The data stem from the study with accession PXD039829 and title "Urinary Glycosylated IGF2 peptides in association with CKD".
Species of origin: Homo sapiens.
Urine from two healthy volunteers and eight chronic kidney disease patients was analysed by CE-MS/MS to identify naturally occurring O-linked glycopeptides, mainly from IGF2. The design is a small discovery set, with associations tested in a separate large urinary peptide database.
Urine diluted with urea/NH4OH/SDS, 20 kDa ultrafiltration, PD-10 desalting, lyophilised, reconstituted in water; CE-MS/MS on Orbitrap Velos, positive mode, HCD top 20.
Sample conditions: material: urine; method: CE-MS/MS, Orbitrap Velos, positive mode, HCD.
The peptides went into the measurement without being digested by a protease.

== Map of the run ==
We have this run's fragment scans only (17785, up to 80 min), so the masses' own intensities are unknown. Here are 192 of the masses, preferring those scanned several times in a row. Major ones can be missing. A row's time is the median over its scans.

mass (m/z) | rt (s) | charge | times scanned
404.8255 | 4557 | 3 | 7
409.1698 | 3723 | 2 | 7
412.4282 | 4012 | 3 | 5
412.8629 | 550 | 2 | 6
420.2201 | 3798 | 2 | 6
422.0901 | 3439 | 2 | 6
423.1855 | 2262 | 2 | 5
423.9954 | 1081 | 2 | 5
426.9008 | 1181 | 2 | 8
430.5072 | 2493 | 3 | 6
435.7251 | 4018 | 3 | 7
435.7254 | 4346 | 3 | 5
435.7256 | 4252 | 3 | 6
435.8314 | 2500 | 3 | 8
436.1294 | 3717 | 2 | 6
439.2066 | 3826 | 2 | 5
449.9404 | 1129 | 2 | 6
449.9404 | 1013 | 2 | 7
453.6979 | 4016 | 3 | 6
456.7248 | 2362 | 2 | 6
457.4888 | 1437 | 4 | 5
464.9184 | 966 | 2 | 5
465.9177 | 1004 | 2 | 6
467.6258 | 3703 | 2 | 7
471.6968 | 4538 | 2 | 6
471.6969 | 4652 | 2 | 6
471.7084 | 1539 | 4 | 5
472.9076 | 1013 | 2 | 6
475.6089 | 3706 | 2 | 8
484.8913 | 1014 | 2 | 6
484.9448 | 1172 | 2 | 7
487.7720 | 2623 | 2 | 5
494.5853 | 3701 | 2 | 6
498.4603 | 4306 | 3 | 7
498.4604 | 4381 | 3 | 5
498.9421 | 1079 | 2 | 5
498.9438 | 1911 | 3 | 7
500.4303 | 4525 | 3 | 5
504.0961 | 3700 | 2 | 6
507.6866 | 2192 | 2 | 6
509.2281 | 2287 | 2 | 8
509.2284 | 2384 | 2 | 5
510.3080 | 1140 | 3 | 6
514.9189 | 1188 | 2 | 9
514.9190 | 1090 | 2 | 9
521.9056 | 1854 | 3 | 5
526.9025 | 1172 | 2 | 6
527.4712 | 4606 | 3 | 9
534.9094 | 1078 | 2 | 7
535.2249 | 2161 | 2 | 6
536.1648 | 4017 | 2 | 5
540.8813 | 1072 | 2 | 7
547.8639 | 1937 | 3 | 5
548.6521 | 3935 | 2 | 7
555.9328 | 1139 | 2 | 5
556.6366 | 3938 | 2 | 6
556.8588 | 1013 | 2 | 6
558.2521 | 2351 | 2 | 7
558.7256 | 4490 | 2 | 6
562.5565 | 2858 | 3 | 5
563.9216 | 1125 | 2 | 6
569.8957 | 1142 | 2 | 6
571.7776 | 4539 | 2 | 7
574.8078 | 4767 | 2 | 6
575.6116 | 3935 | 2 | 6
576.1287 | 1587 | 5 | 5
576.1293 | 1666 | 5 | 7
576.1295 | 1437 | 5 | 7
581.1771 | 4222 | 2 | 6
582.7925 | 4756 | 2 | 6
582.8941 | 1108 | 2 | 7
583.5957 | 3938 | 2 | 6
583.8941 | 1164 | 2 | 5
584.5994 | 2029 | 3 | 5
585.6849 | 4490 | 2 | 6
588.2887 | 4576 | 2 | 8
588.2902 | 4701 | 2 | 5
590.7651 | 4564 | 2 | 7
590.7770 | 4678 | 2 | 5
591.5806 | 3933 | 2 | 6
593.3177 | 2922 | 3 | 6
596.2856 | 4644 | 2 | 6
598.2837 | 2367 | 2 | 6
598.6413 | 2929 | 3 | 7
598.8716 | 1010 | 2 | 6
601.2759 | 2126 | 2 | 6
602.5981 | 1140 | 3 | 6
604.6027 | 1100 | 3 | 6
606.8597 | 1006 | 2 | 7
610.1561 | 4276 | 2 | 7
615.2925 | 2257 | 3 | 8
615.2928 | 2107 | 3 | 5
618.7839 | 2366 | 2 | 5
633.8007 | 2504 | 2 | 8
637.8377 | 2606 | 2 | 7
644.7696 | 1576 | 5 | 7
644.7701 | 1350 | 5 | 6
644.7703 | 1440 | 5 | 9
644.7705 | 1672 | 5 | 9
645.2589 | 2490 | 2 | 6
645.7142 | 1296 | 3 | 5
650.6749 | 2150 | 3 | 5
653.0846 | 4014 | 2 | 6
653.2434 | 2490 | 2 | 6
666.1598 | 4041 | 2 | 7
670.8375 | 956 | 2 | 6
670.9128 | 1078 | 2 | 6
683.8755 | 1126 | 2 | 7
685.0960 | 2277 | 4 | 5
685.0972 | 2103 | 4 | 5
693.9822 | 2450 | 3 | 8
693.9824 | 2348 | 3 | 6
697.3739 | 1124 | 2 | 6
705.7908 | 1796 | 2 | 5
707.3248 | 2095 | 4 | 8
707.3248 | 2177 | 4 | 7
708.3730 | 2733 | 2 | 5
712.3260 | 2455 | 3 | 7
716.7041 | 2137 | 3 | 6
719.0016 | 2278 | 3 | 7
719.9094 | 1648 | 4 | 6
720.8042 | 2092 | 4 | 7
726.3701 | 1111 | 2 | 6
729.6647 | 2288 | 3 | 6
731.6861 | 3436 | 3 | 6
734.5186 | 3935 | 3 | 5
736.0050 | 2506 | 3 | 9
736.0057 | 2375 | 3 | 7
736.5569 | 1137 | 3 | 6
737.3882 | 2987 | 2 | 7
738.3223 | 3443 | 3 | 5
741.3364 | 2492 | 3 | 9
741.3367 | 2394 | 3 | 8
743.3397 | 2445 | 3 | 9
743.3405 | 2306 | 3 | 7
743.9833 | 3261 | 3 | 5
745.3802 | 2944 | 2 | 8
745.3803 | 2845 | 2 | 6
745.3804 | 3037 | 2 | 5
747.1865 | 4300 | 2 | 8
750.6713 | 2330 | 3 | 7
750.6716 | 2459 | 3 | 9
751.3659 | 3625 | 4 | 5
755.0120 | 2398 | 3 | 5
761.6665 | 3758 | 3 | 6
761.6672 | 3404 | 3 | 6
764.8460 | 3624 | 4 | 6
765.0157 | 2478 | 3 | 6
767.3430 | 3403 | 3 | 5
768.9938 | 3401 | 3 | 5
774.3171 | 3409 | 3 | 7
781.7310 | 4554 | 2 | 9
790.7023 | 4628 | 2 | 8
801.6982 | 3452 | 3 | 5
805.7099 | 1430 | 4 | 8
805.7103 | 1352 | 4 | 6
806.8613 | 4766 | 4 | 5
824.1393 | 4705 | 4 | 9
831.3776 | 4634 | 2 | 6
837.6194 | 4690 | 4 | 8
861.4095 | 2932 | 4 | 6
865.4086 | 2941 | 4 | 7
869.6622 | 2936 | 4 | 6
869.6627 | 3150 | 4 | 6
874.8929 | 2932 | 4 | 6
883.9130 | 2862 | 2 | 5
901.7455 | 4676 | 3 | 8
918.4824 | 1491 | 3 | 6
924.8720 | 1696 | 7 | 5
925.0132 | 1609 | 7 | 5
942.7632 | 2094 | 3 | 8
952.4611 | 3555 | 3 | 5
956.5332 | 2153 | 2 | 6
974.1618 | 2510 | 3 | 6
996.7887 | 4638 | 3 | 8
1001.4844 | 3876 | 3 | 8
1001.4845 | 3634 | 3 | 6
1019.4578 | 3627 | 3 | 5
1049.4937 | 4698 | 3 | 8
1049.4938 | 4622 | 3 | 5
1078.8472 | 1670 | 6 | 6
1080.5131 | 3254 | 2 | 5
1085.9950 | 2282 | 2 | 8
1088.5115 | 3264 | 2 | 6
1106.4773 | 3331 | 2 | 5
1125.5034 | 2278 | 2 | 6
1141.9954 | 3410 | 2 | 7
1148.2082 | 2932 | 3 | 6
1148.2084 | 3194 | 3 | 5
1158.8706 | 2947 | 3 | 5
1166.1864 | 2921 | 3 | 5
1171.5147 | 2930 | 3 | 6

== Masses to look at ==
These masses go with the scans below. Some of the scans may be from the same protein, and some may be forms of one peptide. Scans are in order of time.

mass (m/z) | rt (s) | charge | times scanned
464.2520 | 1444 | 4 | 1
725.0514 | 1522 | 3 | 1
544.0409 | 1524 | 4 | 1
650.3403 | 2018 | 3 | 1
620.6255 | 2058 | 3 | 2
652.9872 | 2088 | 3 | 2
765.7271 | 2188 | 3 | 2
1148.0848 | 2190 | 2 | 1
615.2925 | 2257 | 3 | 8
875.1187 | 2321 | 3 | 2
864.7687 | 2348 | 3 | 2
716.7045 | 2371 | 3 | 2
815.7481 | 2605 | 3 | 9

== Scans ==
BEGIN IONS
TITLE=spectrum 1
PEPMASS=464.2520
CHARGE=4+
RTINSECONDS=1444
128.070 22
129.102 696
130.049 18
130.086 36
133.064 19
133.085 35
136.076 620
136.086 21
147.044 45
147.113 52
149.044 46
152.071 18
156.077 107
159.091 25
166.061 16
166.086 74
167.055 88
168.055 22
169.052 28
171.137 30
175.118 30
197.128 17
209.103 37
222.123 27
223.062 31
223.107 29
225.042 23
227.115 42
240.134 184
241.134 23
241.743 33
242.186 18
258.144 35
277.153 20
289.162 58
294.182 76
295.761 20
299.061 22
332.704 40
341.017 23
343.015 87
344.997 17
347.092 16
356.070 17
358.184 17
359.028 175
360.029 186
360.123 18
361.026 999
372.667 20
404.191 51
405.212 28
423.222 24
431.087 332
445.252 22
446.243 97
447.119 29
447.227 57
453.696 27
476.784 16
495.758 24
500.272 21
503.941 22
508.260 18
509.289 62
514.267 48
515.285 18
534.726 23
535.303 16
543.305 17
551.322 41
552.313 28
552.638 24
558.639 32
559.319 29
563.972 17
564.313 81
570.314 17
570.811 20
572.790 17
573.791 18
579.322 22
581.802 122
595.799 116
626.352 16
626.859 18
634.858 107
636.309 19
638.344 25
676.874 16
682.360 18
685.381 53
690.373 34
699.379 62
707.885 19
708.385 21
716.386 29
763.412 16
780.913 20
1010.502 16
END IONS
Top hit: YSRTQTPRAELKEKF
Assignment confidence: very high, 99%
Ions assigned: imm. Y 136.076, y1 166.086, a2 223.107, y2-NH3 277.153, y2 294.182, y5 2+ 332.704, y3-H2O 405.212, y3 423.222, b8 2+ 495.758, internal ELKE 500.272, y13 3+ 535.303, y4 551.322, y9 2+ 559.319, y14 3+ 564.313, b10 2+ 595.799, b5 636.309, b12-NH3 2+ 707.885, b12-NH3 2+ M+1 708.385, b12 2+ 716.386, b13 2+ 780.913

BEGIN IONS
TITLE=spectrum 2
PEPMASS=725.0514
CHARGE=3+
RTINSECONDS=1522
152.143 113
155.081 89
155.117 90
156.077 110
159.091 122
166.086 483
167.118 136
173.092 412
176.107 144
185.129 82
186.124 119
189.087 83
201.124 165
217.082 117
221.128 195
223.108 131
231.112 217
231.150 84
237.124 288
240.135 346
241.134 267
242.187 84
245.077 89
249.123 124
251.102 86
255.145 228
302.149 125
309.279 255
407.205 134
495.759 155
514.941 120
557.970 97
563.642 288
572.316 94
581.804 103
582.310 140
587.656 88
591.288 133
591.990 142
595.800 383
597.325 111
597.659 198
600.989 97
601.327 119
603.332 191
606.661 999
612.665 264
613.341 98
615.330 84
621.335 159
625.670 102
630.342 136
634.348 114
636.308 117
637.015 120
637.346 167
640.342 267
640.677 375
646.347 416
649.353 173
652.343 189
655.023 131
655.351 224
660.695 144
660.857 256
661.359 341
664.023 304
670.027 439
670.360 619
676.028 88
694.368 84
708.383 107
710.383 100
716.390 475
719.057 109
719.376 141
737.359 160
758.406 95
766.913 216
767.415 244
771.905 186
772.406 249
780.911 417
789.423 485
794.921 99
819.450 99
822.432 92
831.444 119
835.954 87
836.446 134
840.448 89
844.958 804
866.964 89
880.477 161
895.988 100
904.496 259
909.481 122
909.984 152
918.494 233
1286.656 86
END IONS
Compared with scan 1, the neutral mass is about 319.15 Da heavier. The peaks in common include scan 1's b5, b8 2+, b10 2+, b12 2+, b13 2+ and y1. Shifted by that mass: scan 1's y2 to 613.341 (y5 here).
Top hit: YSRTQTPRAELKEKFTAF
Assignment confidence: very high, 99%
Ions assigned: y1 166.086, a2 223.108, y2 237.124, b2 251.102, b3 407.205, b8 2+ 495.759, b10 2+ 595.800, y5 613.341, b5 636.308, b11 2+ 652.343, y12-NH3 2+ 710.383, b12 2+ 716.390, precursor-NH3 3+ 719.376, b6 737.359, b13-H2O 2+ 771.905, b13-NH3 2+ 772.406, b13 2+ 780.911, b14-H2O 2+ 835.954, b14-NH3 2+ 836.446, b14 2+ 844.958, b15-H2O 2+ 909.481, b15-NH3 2+ 909.984, b15 2+ 918.494, b11-NH3 1286.656

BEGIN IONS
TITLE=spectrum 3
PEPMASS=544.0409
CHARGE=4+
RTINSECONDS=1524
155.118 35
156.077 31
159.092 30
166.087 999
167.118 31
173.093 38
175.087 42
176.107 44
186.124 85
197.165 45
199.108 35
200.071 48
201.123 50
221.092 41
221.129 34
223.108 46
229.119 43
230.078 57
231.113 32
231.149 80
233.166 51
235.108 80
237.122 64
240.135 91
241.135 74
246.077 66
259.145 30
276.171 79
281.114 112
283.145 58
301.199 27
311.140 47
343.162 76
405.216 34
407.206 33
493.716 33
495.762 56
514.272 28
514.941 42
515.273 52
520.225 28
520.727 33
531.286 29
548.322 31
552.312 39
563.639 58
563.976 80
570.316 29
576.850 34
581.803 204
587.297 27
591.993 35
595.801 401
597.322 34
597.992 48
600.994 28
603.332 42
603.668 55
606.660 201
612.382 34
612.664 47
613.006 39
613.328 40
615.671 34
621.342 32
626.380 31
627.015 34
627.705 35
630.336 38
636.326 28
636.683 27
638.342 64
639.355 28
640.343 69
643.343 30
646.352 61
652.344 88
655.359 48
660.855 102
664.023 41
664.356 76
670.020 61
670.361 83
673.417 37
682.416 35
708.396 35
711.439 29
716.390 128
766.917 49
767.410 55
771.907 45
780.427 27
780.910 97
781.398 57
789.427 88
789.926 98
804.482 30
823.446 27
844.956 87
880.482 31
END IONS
Same neutral mass as scan 2, at another charge and at about the same time. The peaks in common include that scan's b10 2+, b11 2+, b12 2+, b13 2+, b14 2+, y1, y2 and y5.
Top hit: YSRTQTPRAELKEKFTAF
Assignment confidence: very high, 99%
Ions assigned: y1 166.087, a2 223.108, y2 237.122, internal EKF 405.216, b3 407.206, b8 2+ 495.762, b9 2+ 531.286, b14 3+ 563.639, b14 3+ M+1 563.976, b10-NH3 2+ 587.297, b10 2+ 595.801, b15 3+ 612.664, y5 613.328, b11-H2O 2+ 643.343, b16 3+ 646.352, b11 2+ 652.344, b17 3+ 670.020, y11 2+ 670.361, b12 2+ 716.390, b13-H2O 2+ 771.907, b13 2+ 780.910, b14 2+ 844.956

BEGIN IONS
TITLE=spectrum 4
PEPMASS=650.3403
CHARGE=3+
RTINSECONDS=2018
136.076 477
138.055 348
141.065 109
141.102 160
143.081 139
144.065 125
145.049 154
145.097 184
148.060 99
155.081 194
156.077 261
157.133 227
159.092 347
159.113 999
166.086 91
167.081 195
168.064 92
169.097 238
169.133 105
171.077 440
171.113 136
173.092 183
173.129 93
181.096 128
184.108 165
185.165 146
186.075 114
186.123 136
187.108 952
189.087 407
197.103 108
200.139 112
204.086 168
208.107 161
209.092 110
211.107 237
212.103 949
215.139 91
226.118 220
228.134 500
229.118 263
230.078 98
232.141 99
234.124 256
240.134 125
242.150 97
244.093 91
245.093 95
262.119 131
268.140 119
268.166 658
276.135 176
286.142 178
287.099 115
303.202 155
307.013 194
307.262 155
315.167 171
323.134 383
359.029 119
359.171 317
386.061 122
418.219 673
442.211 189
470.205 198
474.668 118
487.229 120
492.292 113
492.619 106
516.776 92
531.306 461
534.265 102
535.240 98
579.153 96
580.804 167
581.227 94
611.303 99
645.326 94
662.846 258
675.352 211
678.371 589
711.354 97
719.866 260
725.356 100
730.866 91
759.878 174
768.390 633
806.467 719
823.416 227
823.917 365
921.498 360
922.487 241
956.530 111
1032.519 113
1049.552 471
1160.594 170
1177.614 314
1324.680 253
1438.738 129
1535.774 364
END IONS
Top hit: VSVQPNFQQDKFLGRW
Assignment confidence: very high, 99%
Ions assigned: imm. W 159.092, a2 159.113, b2-H2O 169.097, internal LG 171.113, internal PN-CO 184.108, b2 187.108, internal VQ-CO 200.139, internal PN 212.103, internal QP 226.118, internal VQ 228.134, internal NF-CO 234.124, internal QD 244.093, internal NF 262.119, b3-H2O 268.166, internal FQ 276.135, internal SVQ 315.167, internal PNF 359.171, y3 418.219, internal QPNF 487.229, y4 531.306, y10 2+ 662.846, y5 678.371, y11-NH3 2+ 711.354, y11 2+ 719.866, y12-NH3 2+ 759.878, y12 2+ 768.390, y6 806.467, y13-H2O 2+ 823.416, y13-H2O 2+ M+1 823.917, y7 921.498, y8-NH3 1032.519, y8 1049.552, y9-NH3 1160.594, y9 1177.614, y10 1324.680, y12 1535.774

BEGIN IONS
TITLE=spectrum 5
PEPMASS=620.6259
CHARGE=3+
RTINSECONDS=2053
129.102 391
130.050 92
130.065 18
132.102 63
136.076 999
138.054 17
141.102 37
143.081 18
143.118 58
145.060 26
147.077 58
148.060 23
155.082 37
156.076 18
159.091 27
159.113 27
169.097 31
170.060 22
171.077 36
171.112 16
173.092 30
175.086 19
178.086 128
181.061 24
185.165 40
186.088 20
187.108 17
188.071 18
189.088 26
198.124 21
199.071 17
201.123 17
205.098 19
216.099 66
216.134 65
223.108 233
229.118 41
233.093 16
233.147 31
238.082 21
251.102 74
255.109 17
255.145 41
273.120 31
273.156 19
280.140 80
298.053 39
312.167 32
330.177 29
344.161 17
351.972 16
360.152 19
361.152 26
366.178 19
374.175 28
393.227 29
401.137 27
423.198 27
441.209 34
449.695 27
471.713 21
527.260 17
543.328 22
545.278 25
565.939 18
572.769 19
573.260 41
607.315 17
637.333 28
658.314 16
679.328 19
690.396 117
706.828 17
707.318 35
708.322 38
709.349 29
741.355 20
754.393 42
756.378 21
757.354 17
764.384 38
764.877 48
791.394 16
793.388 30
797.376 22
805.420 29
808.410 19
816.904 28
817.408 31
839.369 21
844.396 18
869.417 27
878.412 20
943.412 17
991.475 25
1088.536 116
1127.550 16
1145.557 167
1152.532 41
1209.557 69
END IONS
Top hit: YSQGSKGPGEDFRM[+15.9949]ATL
Assignment confidence: very high, 99%
Ions assigned: y1 132.102, imm. Y 136.076, a2 223.108, b2-H2O 233.093, y2 233.147, b2 251.102, internal SQG-H2O 255.109, internal GSK-H2O 255.145, internal SQG 273.120, internal GSK 273.156, internal GSKG 330.177, internal SQGS 360.152, b3-H2O 361.152, b9-NH3 2+ 423.198, y5-CH4SO 543.328, y5 607.315, y6-CH4SO 690.396, b7 708.322, y14 2+ 741.355, y6 754.393, y7-CH4SO 805.420, b9-H2O 844.396, y7 869.417, y10-CH4SO 1088.536, y11-CH4SO 1145.557, y10 1152.532, y11 1209.557

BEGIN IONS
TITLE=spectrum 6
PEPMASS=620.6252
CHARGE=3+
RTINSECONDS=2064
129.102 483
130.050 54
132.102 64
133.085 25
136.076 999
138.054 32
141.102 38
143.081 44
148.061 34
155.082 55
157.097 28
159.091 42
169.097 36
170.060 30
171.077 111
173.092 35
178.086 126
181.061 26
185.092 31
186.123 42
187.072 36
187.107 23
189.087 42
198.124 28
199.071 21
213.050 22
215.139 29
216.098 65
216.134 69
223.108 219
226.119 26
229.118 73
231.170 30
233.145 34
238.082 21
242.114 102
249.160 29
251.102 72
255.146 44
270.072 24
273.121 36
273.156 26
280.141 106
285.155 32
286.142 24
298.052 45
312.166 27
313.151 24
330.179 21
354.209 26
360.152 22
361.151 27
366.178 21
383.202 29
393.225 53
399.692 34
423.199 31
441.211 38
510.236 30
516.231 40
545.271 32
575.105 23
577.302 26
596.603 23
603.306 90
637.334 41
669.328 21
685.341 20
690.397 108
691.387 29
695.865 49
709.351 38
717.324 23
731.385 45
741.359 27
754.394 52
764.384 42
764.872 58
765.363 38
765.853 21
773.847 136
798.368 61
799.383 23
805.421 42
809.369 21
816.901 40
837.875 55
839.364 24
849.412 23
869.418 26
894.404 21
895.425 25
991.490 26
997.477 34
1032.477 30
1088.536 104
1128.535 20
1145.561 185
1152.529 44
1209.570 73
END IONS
The same precursor as scan 5 and at about the same time. Shared peaks include scan 5's b2, y1, y2, y6, y7, y10, y11 and y14 2+.
Top hit: YSQGSKGPGEDFRM[+15.9949]ATL
Assignment confidence: very high, 99%
Ions assigned: y1 132.102, imm. Y 136.076, y2-H2O 215.139, a2 223.108, y2 233.145, b2 251.102, internal GSK-H2O 255.146, internal SQG 273.121, internal GSK 273.156, internal GSKG 330.179, internal SQGS 360.152, b3-H2O 361.151, b9-NH3 2+ 423.199, y12-CH4SO 2+ 637.334, y12 2+ 669.328, y6-CH4SO 690.397, y14 2+ 741.359, y6 754.394, y7-CH4SO 805.421, y7 869.418, y9-CH4SO 991.490, y10-CH4SO 1088.536, y11-CH4SO 1145.561, y10 1152.529, y11 1209.570

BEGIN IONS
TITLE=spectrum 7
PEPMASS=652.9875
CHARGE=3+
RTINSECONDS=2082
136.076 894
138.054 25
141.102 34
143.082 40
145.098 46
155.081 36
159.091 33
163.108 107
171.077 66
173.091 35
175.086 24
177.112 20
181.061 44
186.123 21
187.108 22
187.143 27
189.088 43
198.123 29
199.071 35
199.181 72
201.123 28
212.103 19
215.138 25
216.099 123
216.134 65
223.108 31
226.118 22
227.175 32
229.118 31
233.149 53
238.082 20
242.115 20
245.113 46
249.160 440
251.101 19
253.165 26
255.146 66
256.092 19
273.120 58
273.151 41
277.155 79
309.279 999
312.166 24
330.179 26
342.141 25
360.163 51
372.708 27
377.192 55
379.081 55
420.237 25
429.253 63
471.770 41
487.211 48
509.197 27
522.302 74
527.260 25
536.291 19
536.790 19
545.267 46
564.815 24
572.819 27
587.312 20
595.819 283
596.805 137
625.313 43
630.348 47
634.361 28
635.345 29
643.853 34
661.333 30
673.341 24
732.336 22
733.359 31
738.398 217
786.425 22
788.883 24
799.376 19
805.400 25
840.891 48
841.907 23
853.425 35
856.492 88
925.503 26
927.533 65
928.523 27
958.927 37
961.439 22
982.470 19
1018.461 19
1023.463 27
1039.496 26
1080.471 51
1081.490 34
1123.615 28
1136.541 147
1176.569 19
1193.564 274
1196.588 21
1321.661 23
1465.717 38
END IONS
Top hit: LYSQGSKGPGEDFRMATL
Assignment confidence: very high, 99%
Ions assigned: imm. Y 136.076, internal GPG 212.103, y2-H2O 215.138, y2 233.149, a2 249.160, internal SQG 273.120, b2 277.155, internal GSKG 330.179, y12 2+ 661.333, y14 2+ 733.359, y6 738.398, y15-NH3 2+ 788.883, y7 853.425, y8 982.470, y9 1039.496, y10 1136.541, y11 1193.564, y12 1321.661, y14 1465.717

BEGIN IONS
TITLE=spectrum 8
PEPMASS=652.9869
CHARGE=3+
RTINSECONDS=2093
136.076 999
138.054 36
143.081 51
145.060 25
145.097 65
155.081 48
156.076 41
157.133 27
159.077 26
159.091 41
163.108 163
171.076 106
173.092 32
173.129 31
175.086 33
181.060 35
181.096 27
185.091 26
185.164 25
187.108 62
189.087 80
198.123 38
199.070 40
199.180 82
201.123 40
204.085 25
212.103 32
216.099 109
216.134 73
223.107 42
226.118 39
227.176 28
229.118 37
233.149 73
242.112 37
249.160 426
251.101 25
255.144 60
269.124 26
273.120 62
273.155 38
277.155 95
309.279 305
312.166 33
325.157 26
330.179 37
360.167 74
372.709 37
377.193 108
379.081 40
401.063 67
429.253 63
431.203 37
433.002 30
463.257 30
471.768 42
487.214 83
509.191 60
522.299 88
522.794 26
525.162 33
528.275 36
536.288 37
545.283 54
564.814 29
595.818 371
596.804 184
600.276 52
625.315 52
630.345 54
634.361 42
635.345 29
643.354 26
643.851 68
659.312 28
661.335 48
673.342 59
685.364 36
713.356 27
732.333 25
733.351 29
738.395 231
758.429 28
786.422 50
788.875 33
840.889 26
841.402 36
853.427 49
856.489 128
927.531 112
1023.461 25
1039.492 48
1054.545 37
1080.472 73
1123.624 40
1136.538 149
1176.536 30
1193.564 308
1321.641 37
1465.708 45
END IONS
Same precursor as scan 7 and at about the same time. Recurring here: that scan's y7, y9, y10, y11, y12, y12 2+, y14 and y14 2+.
Top hit: LYSQGSKGPGEDFRMATL
Assignment confidence: very high, 99%
Ions assigned: imm. Y 136.076, internal GPG 212.103, y2 233.149, a2 249.160, internal GSK-H2O 255.144, internal SQG 273.120, internal GSK 273.155, b2 277.155, internal GSKG 330.179, y12 2+ 661.335, y14 2+ 733.351, y6 738.395, y15-NH3 2+ 788.875, y16 2+ 840.889, y7 853.427, y9 1039.492, y10 1136.538, y11-NH3 1176.536, y11 1193.564, y12 1321.641, y14 1465.708

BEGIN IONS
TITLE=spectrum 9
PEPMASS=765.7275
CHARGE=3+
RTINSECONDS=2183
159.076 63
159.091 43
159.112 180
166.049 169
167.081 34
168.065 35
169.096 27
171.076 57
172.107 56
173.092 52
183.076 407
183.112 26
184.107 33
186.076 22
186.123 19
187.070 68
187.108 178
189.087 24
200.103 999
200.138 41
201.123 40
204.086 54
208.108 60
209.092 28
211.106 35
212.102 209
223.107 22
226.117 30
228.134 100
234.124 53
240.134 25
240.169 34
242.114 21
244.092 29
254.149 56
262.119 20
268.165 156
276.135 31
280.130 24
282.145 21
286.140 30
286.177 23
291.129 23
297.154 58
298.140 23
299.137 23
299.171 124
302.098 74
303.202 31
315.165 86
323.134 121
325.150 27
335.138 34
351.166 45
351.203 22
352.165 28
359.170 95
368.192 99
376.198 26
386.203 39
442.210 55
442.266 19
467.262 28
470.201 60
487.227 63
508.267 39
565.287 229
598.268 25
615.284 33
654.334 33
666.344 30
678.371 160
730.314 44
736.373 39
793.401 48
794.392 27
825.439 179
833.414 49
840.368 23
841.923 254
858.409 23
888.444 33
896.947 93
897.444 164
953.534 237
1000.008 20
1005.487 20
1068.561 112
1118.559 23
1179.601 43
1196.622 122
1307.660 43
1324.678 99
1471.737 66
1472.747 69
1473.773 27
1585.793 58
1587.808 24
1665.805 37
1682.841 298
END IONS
Top hit: AQVSVQPNFQQDKFLGRWF
Assignment confidence: very high, 99%
Ions assigned: imm. W 159.091, internal VS-CO 159.112, internal VS-H2O 169.096, a2 172.107, b2-NH3 183.076, internal PN-CO 184.107, internal VS 187.108, b2 200.103, internal QV-CO 200.138, internal PN 212.102, internal QP 226.117, internal QV 228.134, internal NF-CO 234.124, internal QD 244.092, internal NF 262.119, internal VSV-H2O 268.165, internal FQ 276.135, b3-NH3 282.145, internal VSV 286.177, internal QVS-H2O 297.154, b3 299.171, internal QVS 315.165, y2 352.165, internal PNF 359.170, b4-H2O 368.192, b4 386.203, b5-H2O 467.262, internal QPNF 487.227, y3 508.267, y4 565.287, internal PNFQQ 615.284, y10-NH3 2+ 654.334, y5 678.371, internal PNFQQD 730.314, y11 2+ 736.373, y12 2+ 793.401, y6 825.439, y13-NH3 2+ 833.414, y13 2+ 841.923, y14-H2O 2+ 896.947, y14-NH3 2+ 897.444, y7 953.534, y8 1068.561, y9-NH3 1179.601, y9 1196.622, y10-NH3 1307.660, y10 1324.678, y11 1471.737, y11 M+1 1472.747, y12 1585.793, y13-NH3 1665.805, y13 1682.841

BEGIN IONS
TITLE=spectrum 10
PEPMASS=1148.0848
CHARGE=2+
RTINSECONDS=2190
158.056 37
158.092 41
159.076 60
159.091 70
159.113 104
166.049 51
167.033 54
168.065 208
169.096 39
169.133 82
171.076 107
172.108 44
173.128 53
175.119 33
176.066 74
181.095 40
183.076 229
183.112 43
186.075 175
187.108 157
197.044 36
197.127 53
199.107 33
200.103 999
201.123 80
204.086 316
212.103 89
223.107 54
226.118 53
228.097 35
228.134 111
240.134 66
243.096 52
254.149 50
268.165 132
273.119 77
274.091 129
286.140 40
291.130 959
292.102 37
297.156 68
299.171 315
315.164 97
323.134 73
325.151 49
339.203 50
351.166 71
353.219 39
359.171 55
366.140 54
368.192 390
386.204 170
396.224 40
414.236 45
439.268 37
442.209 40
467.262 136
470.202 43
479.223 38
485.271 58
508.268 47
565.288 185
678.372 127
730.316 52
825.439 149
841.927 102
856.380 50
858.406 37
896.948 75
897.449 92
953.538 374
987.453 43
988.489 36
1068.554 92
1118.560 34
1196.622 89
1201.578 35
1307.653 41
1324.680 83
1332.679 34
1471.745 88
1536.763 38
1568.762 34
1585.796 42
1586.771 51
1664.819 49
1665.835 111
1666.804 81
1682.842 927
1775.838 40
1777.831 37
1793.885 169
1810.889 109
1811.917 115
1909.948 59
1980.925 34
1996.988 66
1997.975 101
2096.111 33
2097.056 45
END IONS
Same neutral mass as scan 9, in a different charge state and at about the same time. Recurring here: scan 9's y7, y8, y9, y10, y11, y12, y13 and y13 2+.
Top hit: AQVSVQPNFQQDKFLGRWF
Assignment confidence: very high, 99%
Ions assigned: imm. W 159.091, internal VS-CO 159.113, internal VS-H2O 169.096, a2 172.108, b2-NH3 183.076, internal VS 187.108, b2 200.103, internal PN 212.103, internal QP 226.118, internal QV 228.134, internal QVS-H2O 297.156, b3 299.171, internal QVS 315.164, internal PNF 359.171, b4-H2O 368.192, b4 386.204, internal QVSV 414.236, b5-H2O 467.262, b5 485.271, y3 508.268, y4 565.288, y5 678.372, internal PNFQQD 730.316, y6 825.439, y13 2+ 841.927, y14-H2O 2+ 896.948, y14-NH3 2+ 897.449, y7 953.538, y8 1068.554, y9 1196.622, y10-NH3 1307.653, y10 1324.680, y11 1471.745, y12-NH3 1568.762, y12 1585.796, y13-H2O 1664.819, y13 1682.842, y14-NH3 1793.885, y14 1810.889, y16 1996.988, y16 M+1 1997.975

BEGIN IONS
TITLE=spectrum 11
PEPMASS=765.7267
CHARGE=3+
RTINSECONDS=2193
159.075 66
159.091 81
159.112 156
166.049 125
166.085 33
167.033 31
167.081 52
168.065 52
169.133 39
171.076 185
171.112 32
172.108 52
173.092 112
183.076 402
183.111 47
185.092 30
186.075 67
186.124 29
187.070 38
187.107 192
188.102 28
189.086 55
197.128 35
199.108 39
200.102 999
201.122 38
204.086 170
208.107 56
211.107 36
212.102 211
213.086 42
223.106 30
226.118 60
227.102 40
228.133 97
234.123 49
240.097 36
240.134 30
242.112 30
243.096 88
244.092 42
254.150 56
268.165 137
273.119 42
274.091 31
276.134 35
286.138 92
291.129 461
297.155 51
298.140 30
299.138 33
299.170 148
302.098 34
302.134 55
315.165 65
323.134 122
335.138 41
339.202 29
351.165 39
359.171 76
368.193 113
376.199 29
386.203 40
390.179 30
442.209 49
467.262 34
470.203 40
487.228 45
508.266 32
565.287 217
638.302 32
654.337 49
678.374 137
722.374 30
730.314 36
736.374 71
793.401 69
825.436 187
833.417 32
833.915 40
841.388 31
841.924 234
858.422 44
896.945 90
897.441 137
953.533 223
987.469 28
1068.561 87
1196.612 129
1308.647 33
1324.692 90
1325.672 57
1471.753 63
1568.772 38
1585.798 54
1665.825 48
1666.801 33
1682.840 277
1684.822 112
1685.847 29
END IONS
Same precursor as scan 9 and at about the same time. Recurring here: that scan's y9, y10, y11, y11 2+, y12, y12 2+, y13 and y13 2+.
Top hit: AQVSVQPNFQQDKFLGRWF
Assignment confidence: very high, 99%
Ions assigned: imm. W 159.091, internal VS-CO 159.112, y1 166.085, internal LG 171.112, a2 172.108, b2-NH3 183.076, internal VS 187.107, b2 200.102, internal PN 212.102, internal QP 226.118, internal QV 228.133, internal QD 244.092, internal FQ 276.134, internal QVS-H2O 297.155, b3 299.170, internal QVS 315.165, internal PNF 359.171, b4-H2O 368.193, b4 386.203, internal NFQ 390.179, b5-H2O 467.262, internal QPNF 487.228, y3 508.266, y4 565.287, y10-NH3 2+ 654.337, y5 678.374, internal PNFQQD 730.314, y11 2+ 736.374, y12 2+ 793.401, y6 825.436, y13-NH3 2+ 833.417, y13-NH3 2+ M+1 833.915, y13 2+ 841.924, y14-H2O 2+ 896.945, y14-NH3 2+ 897.441, y7 953.533, y8 1068.561, y9 1196.612, y10 1324.692, y11 1471.753, y12-NH3 1568.772, y12 1585.798, y13-NH3 1665.825, y13 1682.840

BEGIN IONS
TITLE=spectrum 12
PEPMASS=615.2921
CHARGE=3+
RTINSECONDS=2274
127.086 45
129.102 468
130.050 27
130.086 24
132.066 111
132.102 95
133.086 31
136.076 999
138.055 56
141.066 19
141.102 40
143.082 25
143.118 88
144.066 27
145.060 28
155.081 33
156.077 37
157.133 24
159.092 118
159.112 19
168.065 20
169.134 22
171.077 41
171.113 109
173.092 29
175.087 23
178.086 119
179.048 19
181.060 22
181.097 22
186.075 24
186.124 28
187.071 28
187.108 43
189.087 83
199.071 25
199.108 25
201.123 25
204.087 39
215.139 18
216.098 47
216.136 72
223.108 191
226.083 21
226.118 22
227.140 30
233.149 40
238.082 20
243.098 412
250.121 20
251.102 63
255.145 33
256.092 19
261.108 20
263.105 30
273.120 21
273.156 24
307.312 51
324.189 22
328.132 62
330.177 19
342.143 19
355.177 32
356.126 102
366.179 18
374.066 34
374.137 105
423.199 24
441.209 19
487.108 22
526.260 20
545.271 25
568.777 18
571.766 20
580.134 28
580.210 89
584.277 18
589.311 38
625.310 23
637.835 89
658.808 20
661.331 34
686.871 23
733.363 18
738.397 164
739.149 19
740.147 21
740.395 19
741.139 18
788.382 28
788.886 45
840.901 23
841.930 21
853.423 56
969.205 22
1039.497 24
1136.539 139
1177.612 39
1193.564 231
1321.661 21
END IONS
Compared with scan 6, this peptide measures about 16.00 Da lighter. Recurring here: that scan's b2, y1 and y2. Shifted by that mass, divided by the ion's charge: scan 6's y6 to 738.397, y7 to 853.423, y10 to 1136.539, y11 to 1193.564, y12 2+ to 661.331.
Top hit: YSQGSKGPGEDFRMATL
Assignment confidence: very high, 99%
Ions assigned: y1 132.102, imm. Y 136.076, y2-H2O 215.139, a2 223.108, y2 233.149, b2 251.102, internal GSK-H2O 255.145, internal SQG 273.120, internal GSK 273.156, internal GSKG 330.177, b9-NH3 2+ 423.199, y10 2+ 568.777, y12 2+ 661.331, y14 2+ 733.363, y6 738.397, y15-H2O 2+ 788.382, y15-NH3 2+ 788.886, y16 2+ 840.901, y7 853.423, y9 1039.497, y10 1136.539, y11 1193.564, y12 1321.661

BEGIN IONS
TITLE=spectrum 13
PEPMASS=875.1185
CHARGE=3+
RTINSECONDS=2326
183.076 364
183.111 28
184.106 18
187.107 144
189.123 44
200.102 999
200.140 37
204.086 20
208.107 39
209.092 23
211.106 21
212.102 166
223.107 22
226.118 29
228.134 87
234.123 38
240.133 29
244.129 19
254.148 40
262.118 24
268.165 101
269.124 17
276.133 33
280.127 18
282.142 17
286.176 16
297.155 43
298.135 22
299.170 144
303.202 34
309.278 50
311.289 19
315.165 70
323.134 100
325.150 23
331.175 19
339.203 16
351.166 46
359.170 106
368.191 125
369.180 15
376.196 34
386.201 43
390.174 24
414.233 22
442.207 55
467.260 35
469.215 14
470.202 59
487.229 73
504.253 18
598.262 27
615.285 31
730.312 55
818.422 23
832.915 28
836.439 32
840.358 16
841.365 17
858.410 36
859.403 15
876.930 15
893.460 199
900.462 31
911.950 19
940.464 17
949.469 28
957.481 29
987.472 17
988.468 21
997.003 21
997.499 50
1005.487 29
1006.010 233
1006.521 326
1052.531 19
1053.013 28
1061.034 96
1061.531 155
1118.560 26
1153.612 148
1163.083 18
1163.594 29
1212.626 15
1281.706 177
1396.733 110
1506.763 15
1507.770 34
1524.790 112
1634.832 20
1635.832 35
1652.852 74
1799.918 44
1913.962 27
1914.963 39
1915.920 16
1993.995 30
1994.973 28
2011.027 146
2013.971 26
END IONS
Against scan 9, this peptide measures about 328.17 Da heavier. Shared peaks include scan 9's b2, b3 and b4. Moved by the same mass: that scan's y3 to 836.439 (y7 here), y4 to 893.460 (y8 here), y6 to 1153.612 (y10 here), y7 to 1281.706 (y11 here), y8 to 1396.733 (y12 here).
Top hit: AQVSVQPNFQQDKFLGRWFSAGL
Assignment confidence: very high, 99%
Ions assigned: b2-NH3 183.076, internal PN-CO 184.106, internal VS 187.107, y2 189.123, b2 200.102, internal QV-CO 200.140, internal PN 212.102, internal QP 226.118, internal QV 228.134, internal NF-CO 234.123, internal DK 244.129, internal NF 262.118, internal VSV-H2O 268.165, internal FQ 276.133, b3-NH3 282.142, internal VSV 286.176, internal QVS-H2O 297.155, b3 299.170, internal QVS 315.165, internal PNF 359.170, b4-H2O 368.191, b4-NH3 369.180, b4 386.201, internal NFQ 390.174, internal QVSV 414.233, b5-H2O 467.260, internal QPNF 487.229, internal PNFQQ 615.285, internal PNFQQD 730.312, y7-H2O 818.422, y7 836.439, y8 893.460, y15 2+ 900.462, y16 2+ 957.481, y17-H2O 2+ 997.003, y17-NH3 2+ 997.499, y17 2+ 1006.010, y18-H2O 2+ 1061.034, y18-NH3 2+ 1061.531, y10 1153.612, y20 2+ 1163.083, y20 2+ M+1 1163.594, y21 2+ 1212.626, y11 1281.706, y12 1396.733, y13-NH3 1507.770, y13 1524.790, y14-H2O 1634.832, y14-NH3 1635.832, y14 1652.852, y15 1799.918, y16 1913.962, y16 M+1 1914.963, y17-NH3 1993.995, y17 2011.027

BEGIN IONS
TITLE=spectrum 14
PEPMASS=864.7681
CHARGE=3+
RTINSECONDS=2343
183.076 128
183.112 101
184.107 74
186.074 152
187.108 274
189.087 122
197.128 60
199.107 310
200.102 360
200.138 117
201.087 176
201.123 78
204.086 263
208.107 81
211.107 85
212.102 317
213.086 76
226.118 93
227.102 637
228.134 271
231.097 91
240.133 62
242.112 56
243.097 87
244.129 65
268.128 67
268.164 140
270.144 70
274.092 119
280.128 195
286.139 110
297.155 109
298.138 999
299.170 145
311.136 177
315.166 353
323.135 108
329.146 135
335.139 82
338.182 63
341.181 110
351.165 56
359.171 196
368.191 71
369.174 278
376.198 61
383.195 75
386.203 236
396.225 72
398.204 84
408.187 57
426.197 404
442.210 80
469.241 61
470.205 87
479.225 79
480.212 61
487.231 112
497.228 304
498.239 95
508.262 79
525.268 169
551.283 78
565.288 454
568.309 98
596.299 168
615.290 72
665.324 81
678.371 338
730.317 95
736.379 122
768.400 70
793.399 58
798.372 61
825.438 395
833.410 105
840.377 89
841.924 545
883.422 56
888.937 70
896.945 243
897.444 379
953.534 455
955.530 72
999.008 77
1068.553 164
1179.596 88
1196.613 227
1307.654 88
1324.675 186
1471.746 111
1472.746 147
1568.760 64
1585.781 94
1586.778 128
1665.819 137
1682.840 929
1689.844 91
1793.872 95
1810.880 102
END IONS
Compared with scan 9, the neutral mass is about 297.12 Da heavier. Recurring here: scan 9's y9, y10, y11, y11 2+, y12, y12 2+, y13 and y13 2+. Moved by the same mass: that scan's b2 to 497.228 (b5 here), b3 to 596.299 (b6 here).
Top hit: APEAQVSVQPNFQQDKFLGRWF
Assignment confidence: very high, 99%
Ions assigned: internal EA-H2O 183.076, internal PN-CO 184.107, internal VS 187.108, internal PE-CO 199.107, internal AQ 200.102, internal QV-CO 200.138, internal EA 201.087, internal PN 212.102, internal QP 226.118, internal PE 227.102, internal QV 228.134, internal DK 244.129, a3 270.144, b3-H2O 280.128, internal QVS-H2O 297.155, b3 298.138, internal AQV 299.170, internal EAQ-H2O 311.136, internal QVS 315.166, internal EAQ 329.146, a4 341.181, b4-H2O 351.165, internal PNF 359.171, b4 369.174, internal AQVS 386.203, internal PEAQ 426.197, a5 469.241, b5-H2O 479.225, b5-NH3 480.212, internal QPNF 487.231, b5 497.228, y3 508.262, internal PEAQV 525.268, y4 565.288, a6 568.309, b6 596.299, internal PNFQQ 615.290, b7-H2O 665.324, y5 678.371, internal PNFQQD 730.317, y11 2+ 736.379, y12 2+ 793.399, y6 825.438, y13-NH3 2+ 833.410, y13 2+ 841.924, y14-H2O 2+ 896.945, y14-NH3 2+ 897.444, y7 953.534, y16 2+ 999.008, y8 1068.553, y9-NH3 1179.596, y9 1196.613, y10-NH3 1307.654, y10 1324.675, y11 1471.746, y11 M+1 1472.746, y12-NH3 1568.760, y12 1585.781, y12 M+1 1586.778, y13-NH3 1665.819, y13 1682.840, y14-NH3 1793.872, y14 1810.880

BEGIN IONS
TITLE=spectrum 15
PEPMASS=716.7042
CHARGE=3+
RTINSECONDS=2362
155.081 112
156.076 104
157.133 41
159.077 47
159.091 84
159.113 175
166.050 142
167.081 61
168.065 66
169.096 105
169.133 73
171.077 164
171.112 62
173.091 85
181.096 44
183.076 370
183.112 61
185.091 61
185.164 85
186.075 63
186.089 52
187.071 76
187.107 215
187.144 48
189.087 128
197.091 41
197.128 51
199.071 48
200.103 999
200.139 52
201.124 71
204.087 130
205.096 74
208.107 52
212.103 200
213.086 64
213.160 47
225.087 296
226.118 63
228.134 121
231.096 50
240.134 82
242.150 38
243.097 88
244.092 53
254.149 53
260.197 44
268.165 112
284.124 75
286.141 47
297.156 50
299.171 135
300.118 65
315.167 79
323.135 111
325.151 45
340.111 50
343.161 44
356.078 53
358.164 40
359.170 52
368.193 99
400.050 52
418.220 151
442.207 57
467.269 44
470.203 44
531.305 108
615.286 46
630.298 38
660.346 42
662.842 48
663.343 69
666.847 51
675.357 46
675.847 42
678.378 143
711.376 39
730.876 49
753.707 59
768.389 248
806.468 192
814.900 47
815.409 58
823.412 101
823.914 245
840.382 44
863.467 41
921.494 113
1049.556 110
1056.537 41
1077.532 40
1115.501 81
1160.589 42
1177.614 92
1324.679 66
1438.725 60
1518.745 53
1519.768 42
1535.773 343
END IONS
Relative to scan 10, this peptide measures about 147.06 Da lighter. The peaks in common include that scan's b2 and b3. Shifted by that mass: that scan's y4 to 418.220 (y3 here), y5 to 531.305 (y4 here), y6 to 678.378 (y5 here), y7 to 806.468 (y6 here), y8 to 921.494 (y7 here).
Top hit: AQVSVQPNFQQDKFLGRW
Assignment confidence: very high, 99%
Ions assigned: imm. W 159.091, internal VS-CO 159.113, internal VS-H2O 169.096, internal LG 171.112, b2-NH3 183.076, internal VS 187.107, b2 200.103, internal QV-CO 200.139, y1 205.096, internal PN 212.103, internal QP 226.118, internal QV 228.134, internal QD 244.092, internal QVS-H2O 297.156, b3 299.171, internal QVS 315.167, internal PNF 359.170, b4-H2O 368.193, y3 418.220, y4 531.305, internal PNFQQ 615.286, y10 2+ 662.842, y10 2+ M+1 663.343, y5 678.378, y12 2+ 768.389, y6 806.468, y13-H2O 2+ 823.412, y13-NH3 2+ 823.914, y7 921.494, y8 1049.556, y9-NH3 1160.589, y9 1177.614, y10 1324.679, y11 1438.725, y12-NH3 1518.745, y12 1535.773

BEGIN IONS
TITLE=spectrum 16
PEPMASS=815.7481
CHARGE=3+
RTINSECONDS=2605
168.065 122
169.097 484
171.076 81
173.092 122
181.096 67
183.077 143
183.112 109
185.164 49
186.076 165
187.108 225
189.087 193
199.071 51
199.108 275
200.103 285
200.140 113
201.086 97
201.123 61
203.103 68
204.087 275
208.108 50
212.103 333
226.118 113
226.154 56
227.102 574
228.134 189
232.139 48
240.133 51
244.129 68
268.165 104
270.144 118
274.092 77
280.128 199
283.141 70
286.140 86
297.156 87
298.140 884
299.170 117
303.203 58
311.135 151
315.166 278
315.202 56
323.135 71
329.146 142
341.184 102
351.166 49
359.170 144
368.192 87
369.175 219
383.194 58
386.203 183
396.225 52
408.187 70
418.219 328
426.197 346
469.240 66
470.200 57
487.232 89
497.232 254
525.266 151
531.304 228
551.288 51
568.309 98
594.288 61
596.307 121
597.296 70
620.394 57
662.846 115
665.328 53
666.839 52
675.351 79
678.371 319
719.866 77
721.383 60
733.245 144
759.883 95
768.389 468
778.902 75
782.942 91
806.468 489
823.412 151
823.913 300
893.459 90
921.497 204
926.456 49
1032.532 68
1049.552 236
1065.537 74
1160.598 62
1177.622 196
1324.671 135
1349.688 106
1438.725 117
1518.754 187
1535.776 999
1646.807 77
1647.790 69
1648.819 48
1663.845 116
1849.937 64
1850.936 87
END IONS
Relative to scan 14, the neutral mass is about 147.06 Da lighter. Shared peaks include scan 14's b3, b4, b5 and b6. Moved by the same mass: scan 14's y4 to 418.219 (y3 here), y5 to 531.304 (y4 here), y6 to 678.371 (y5 here), y7 to 806.468 (y6 here), y8 to 921.497 (y7 here).
Top hit: APEAQVSVQPNFQQDKFLGRW
Assignment confidence: very high, 99%
Ions assigned: b2 169.097, internal EA-CO 173.092, internal EA-H2O 183.077, internal VS 187.108, internal PE-CO 199.108, internal AQ 200.103, internal QV-CO 200.140, internal EA 201.086, internal PN 212.103, internal QP 226.118, internal PE 227.102, internal QV 228.134, internal DK 244.129, a3 270.144, b3-H2O 280.128, internal QVS-H2O 297.156, b3 298.140, internal AQV 299.170, internal EAQ-H2O 311.135, internal QVS 315.166, internal EAQ 329.146, a4 341.184, b4-H2O 351.166, internal PNF 359.170, b4 369.175, internal AQVS 386.203, y3 418.219, internal PEAQ 426.197, a5 469.240, internal QPNF 487.232, b5 497.232, internal PEAQV 525.266, y4 531.304, a6 568.309, b6 596.307, y10 2+ 662.846, b7-H2O 665.328, y5 678.371, y11 2+ 719.866, y12-NH3 2+ 759.883, y12 2+ 768.389, y6 806.468, y13-H2O 2+ 823.412, y13-NH3 2+ 823.913, y7 921.497, y8-NH3 1032.532, y8 1049.552, y18-H2O 2+ 1065.537, y9-NH3 1160.598, y9 1177.622, y10 1324.671, y11 1438.725, y12-NH3 1518.754, y12 1535.776, y13-NH3 1646.807, y13 1663.845, y15 1849.937, y15 M+1 1850.936

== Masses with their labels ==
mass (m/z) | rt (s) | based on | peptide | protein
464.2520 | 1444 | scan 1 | YSRTQTPRAELKEKF | PTGDS
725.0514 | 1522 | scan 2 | YSRTQTPRAELKEKFTAF | PTGDS
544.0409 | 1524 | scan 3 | YSRTQTPRAELKEKFTAF | PTGDS
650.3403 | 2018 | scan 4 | VSVQPNFQQDKFLGRW | PTGDS
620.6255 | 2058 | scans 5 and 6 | YSQGSKGPGEDFRM[+15.9949]ATL | PTGDS
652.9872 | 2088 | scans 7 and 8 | LYSQGSKGPGEDFRMATL | PTGDS
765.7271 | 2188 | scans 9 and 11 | AQVSVQPNFQQDKFLGRWF | PTGDS
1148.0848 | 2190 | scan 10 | AQVSVQPNFQQDKFLGRWF | PTGDS
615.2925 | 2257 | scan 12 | YSQGSKGPGEDFRMATL | PTGDS
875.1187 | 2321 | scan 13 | AQVSVQPNFQQDKFLGRWFSAGL | PTGDS
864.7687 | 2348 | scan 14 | APEAQVSVQPNFQQDKFLGRWF | PTGDS
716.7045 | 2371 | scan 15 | AQVSVQPNFQQDKFLGRW | PTGDS
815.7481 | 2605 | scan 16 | APEAQVSVQPNFQQDKFLGRW | PTGDS

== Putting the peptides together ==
- Scans 1, 2, 3, 4, 5, 6, 7, 8, 9, 10, 11, 12, 13, 14, 15 and 16: 10 peptides of Prostaglandin-H2 D-isomerase (PTGDS, P41222). These scans cover residues 23-48 and 131-166 of its 190 residues.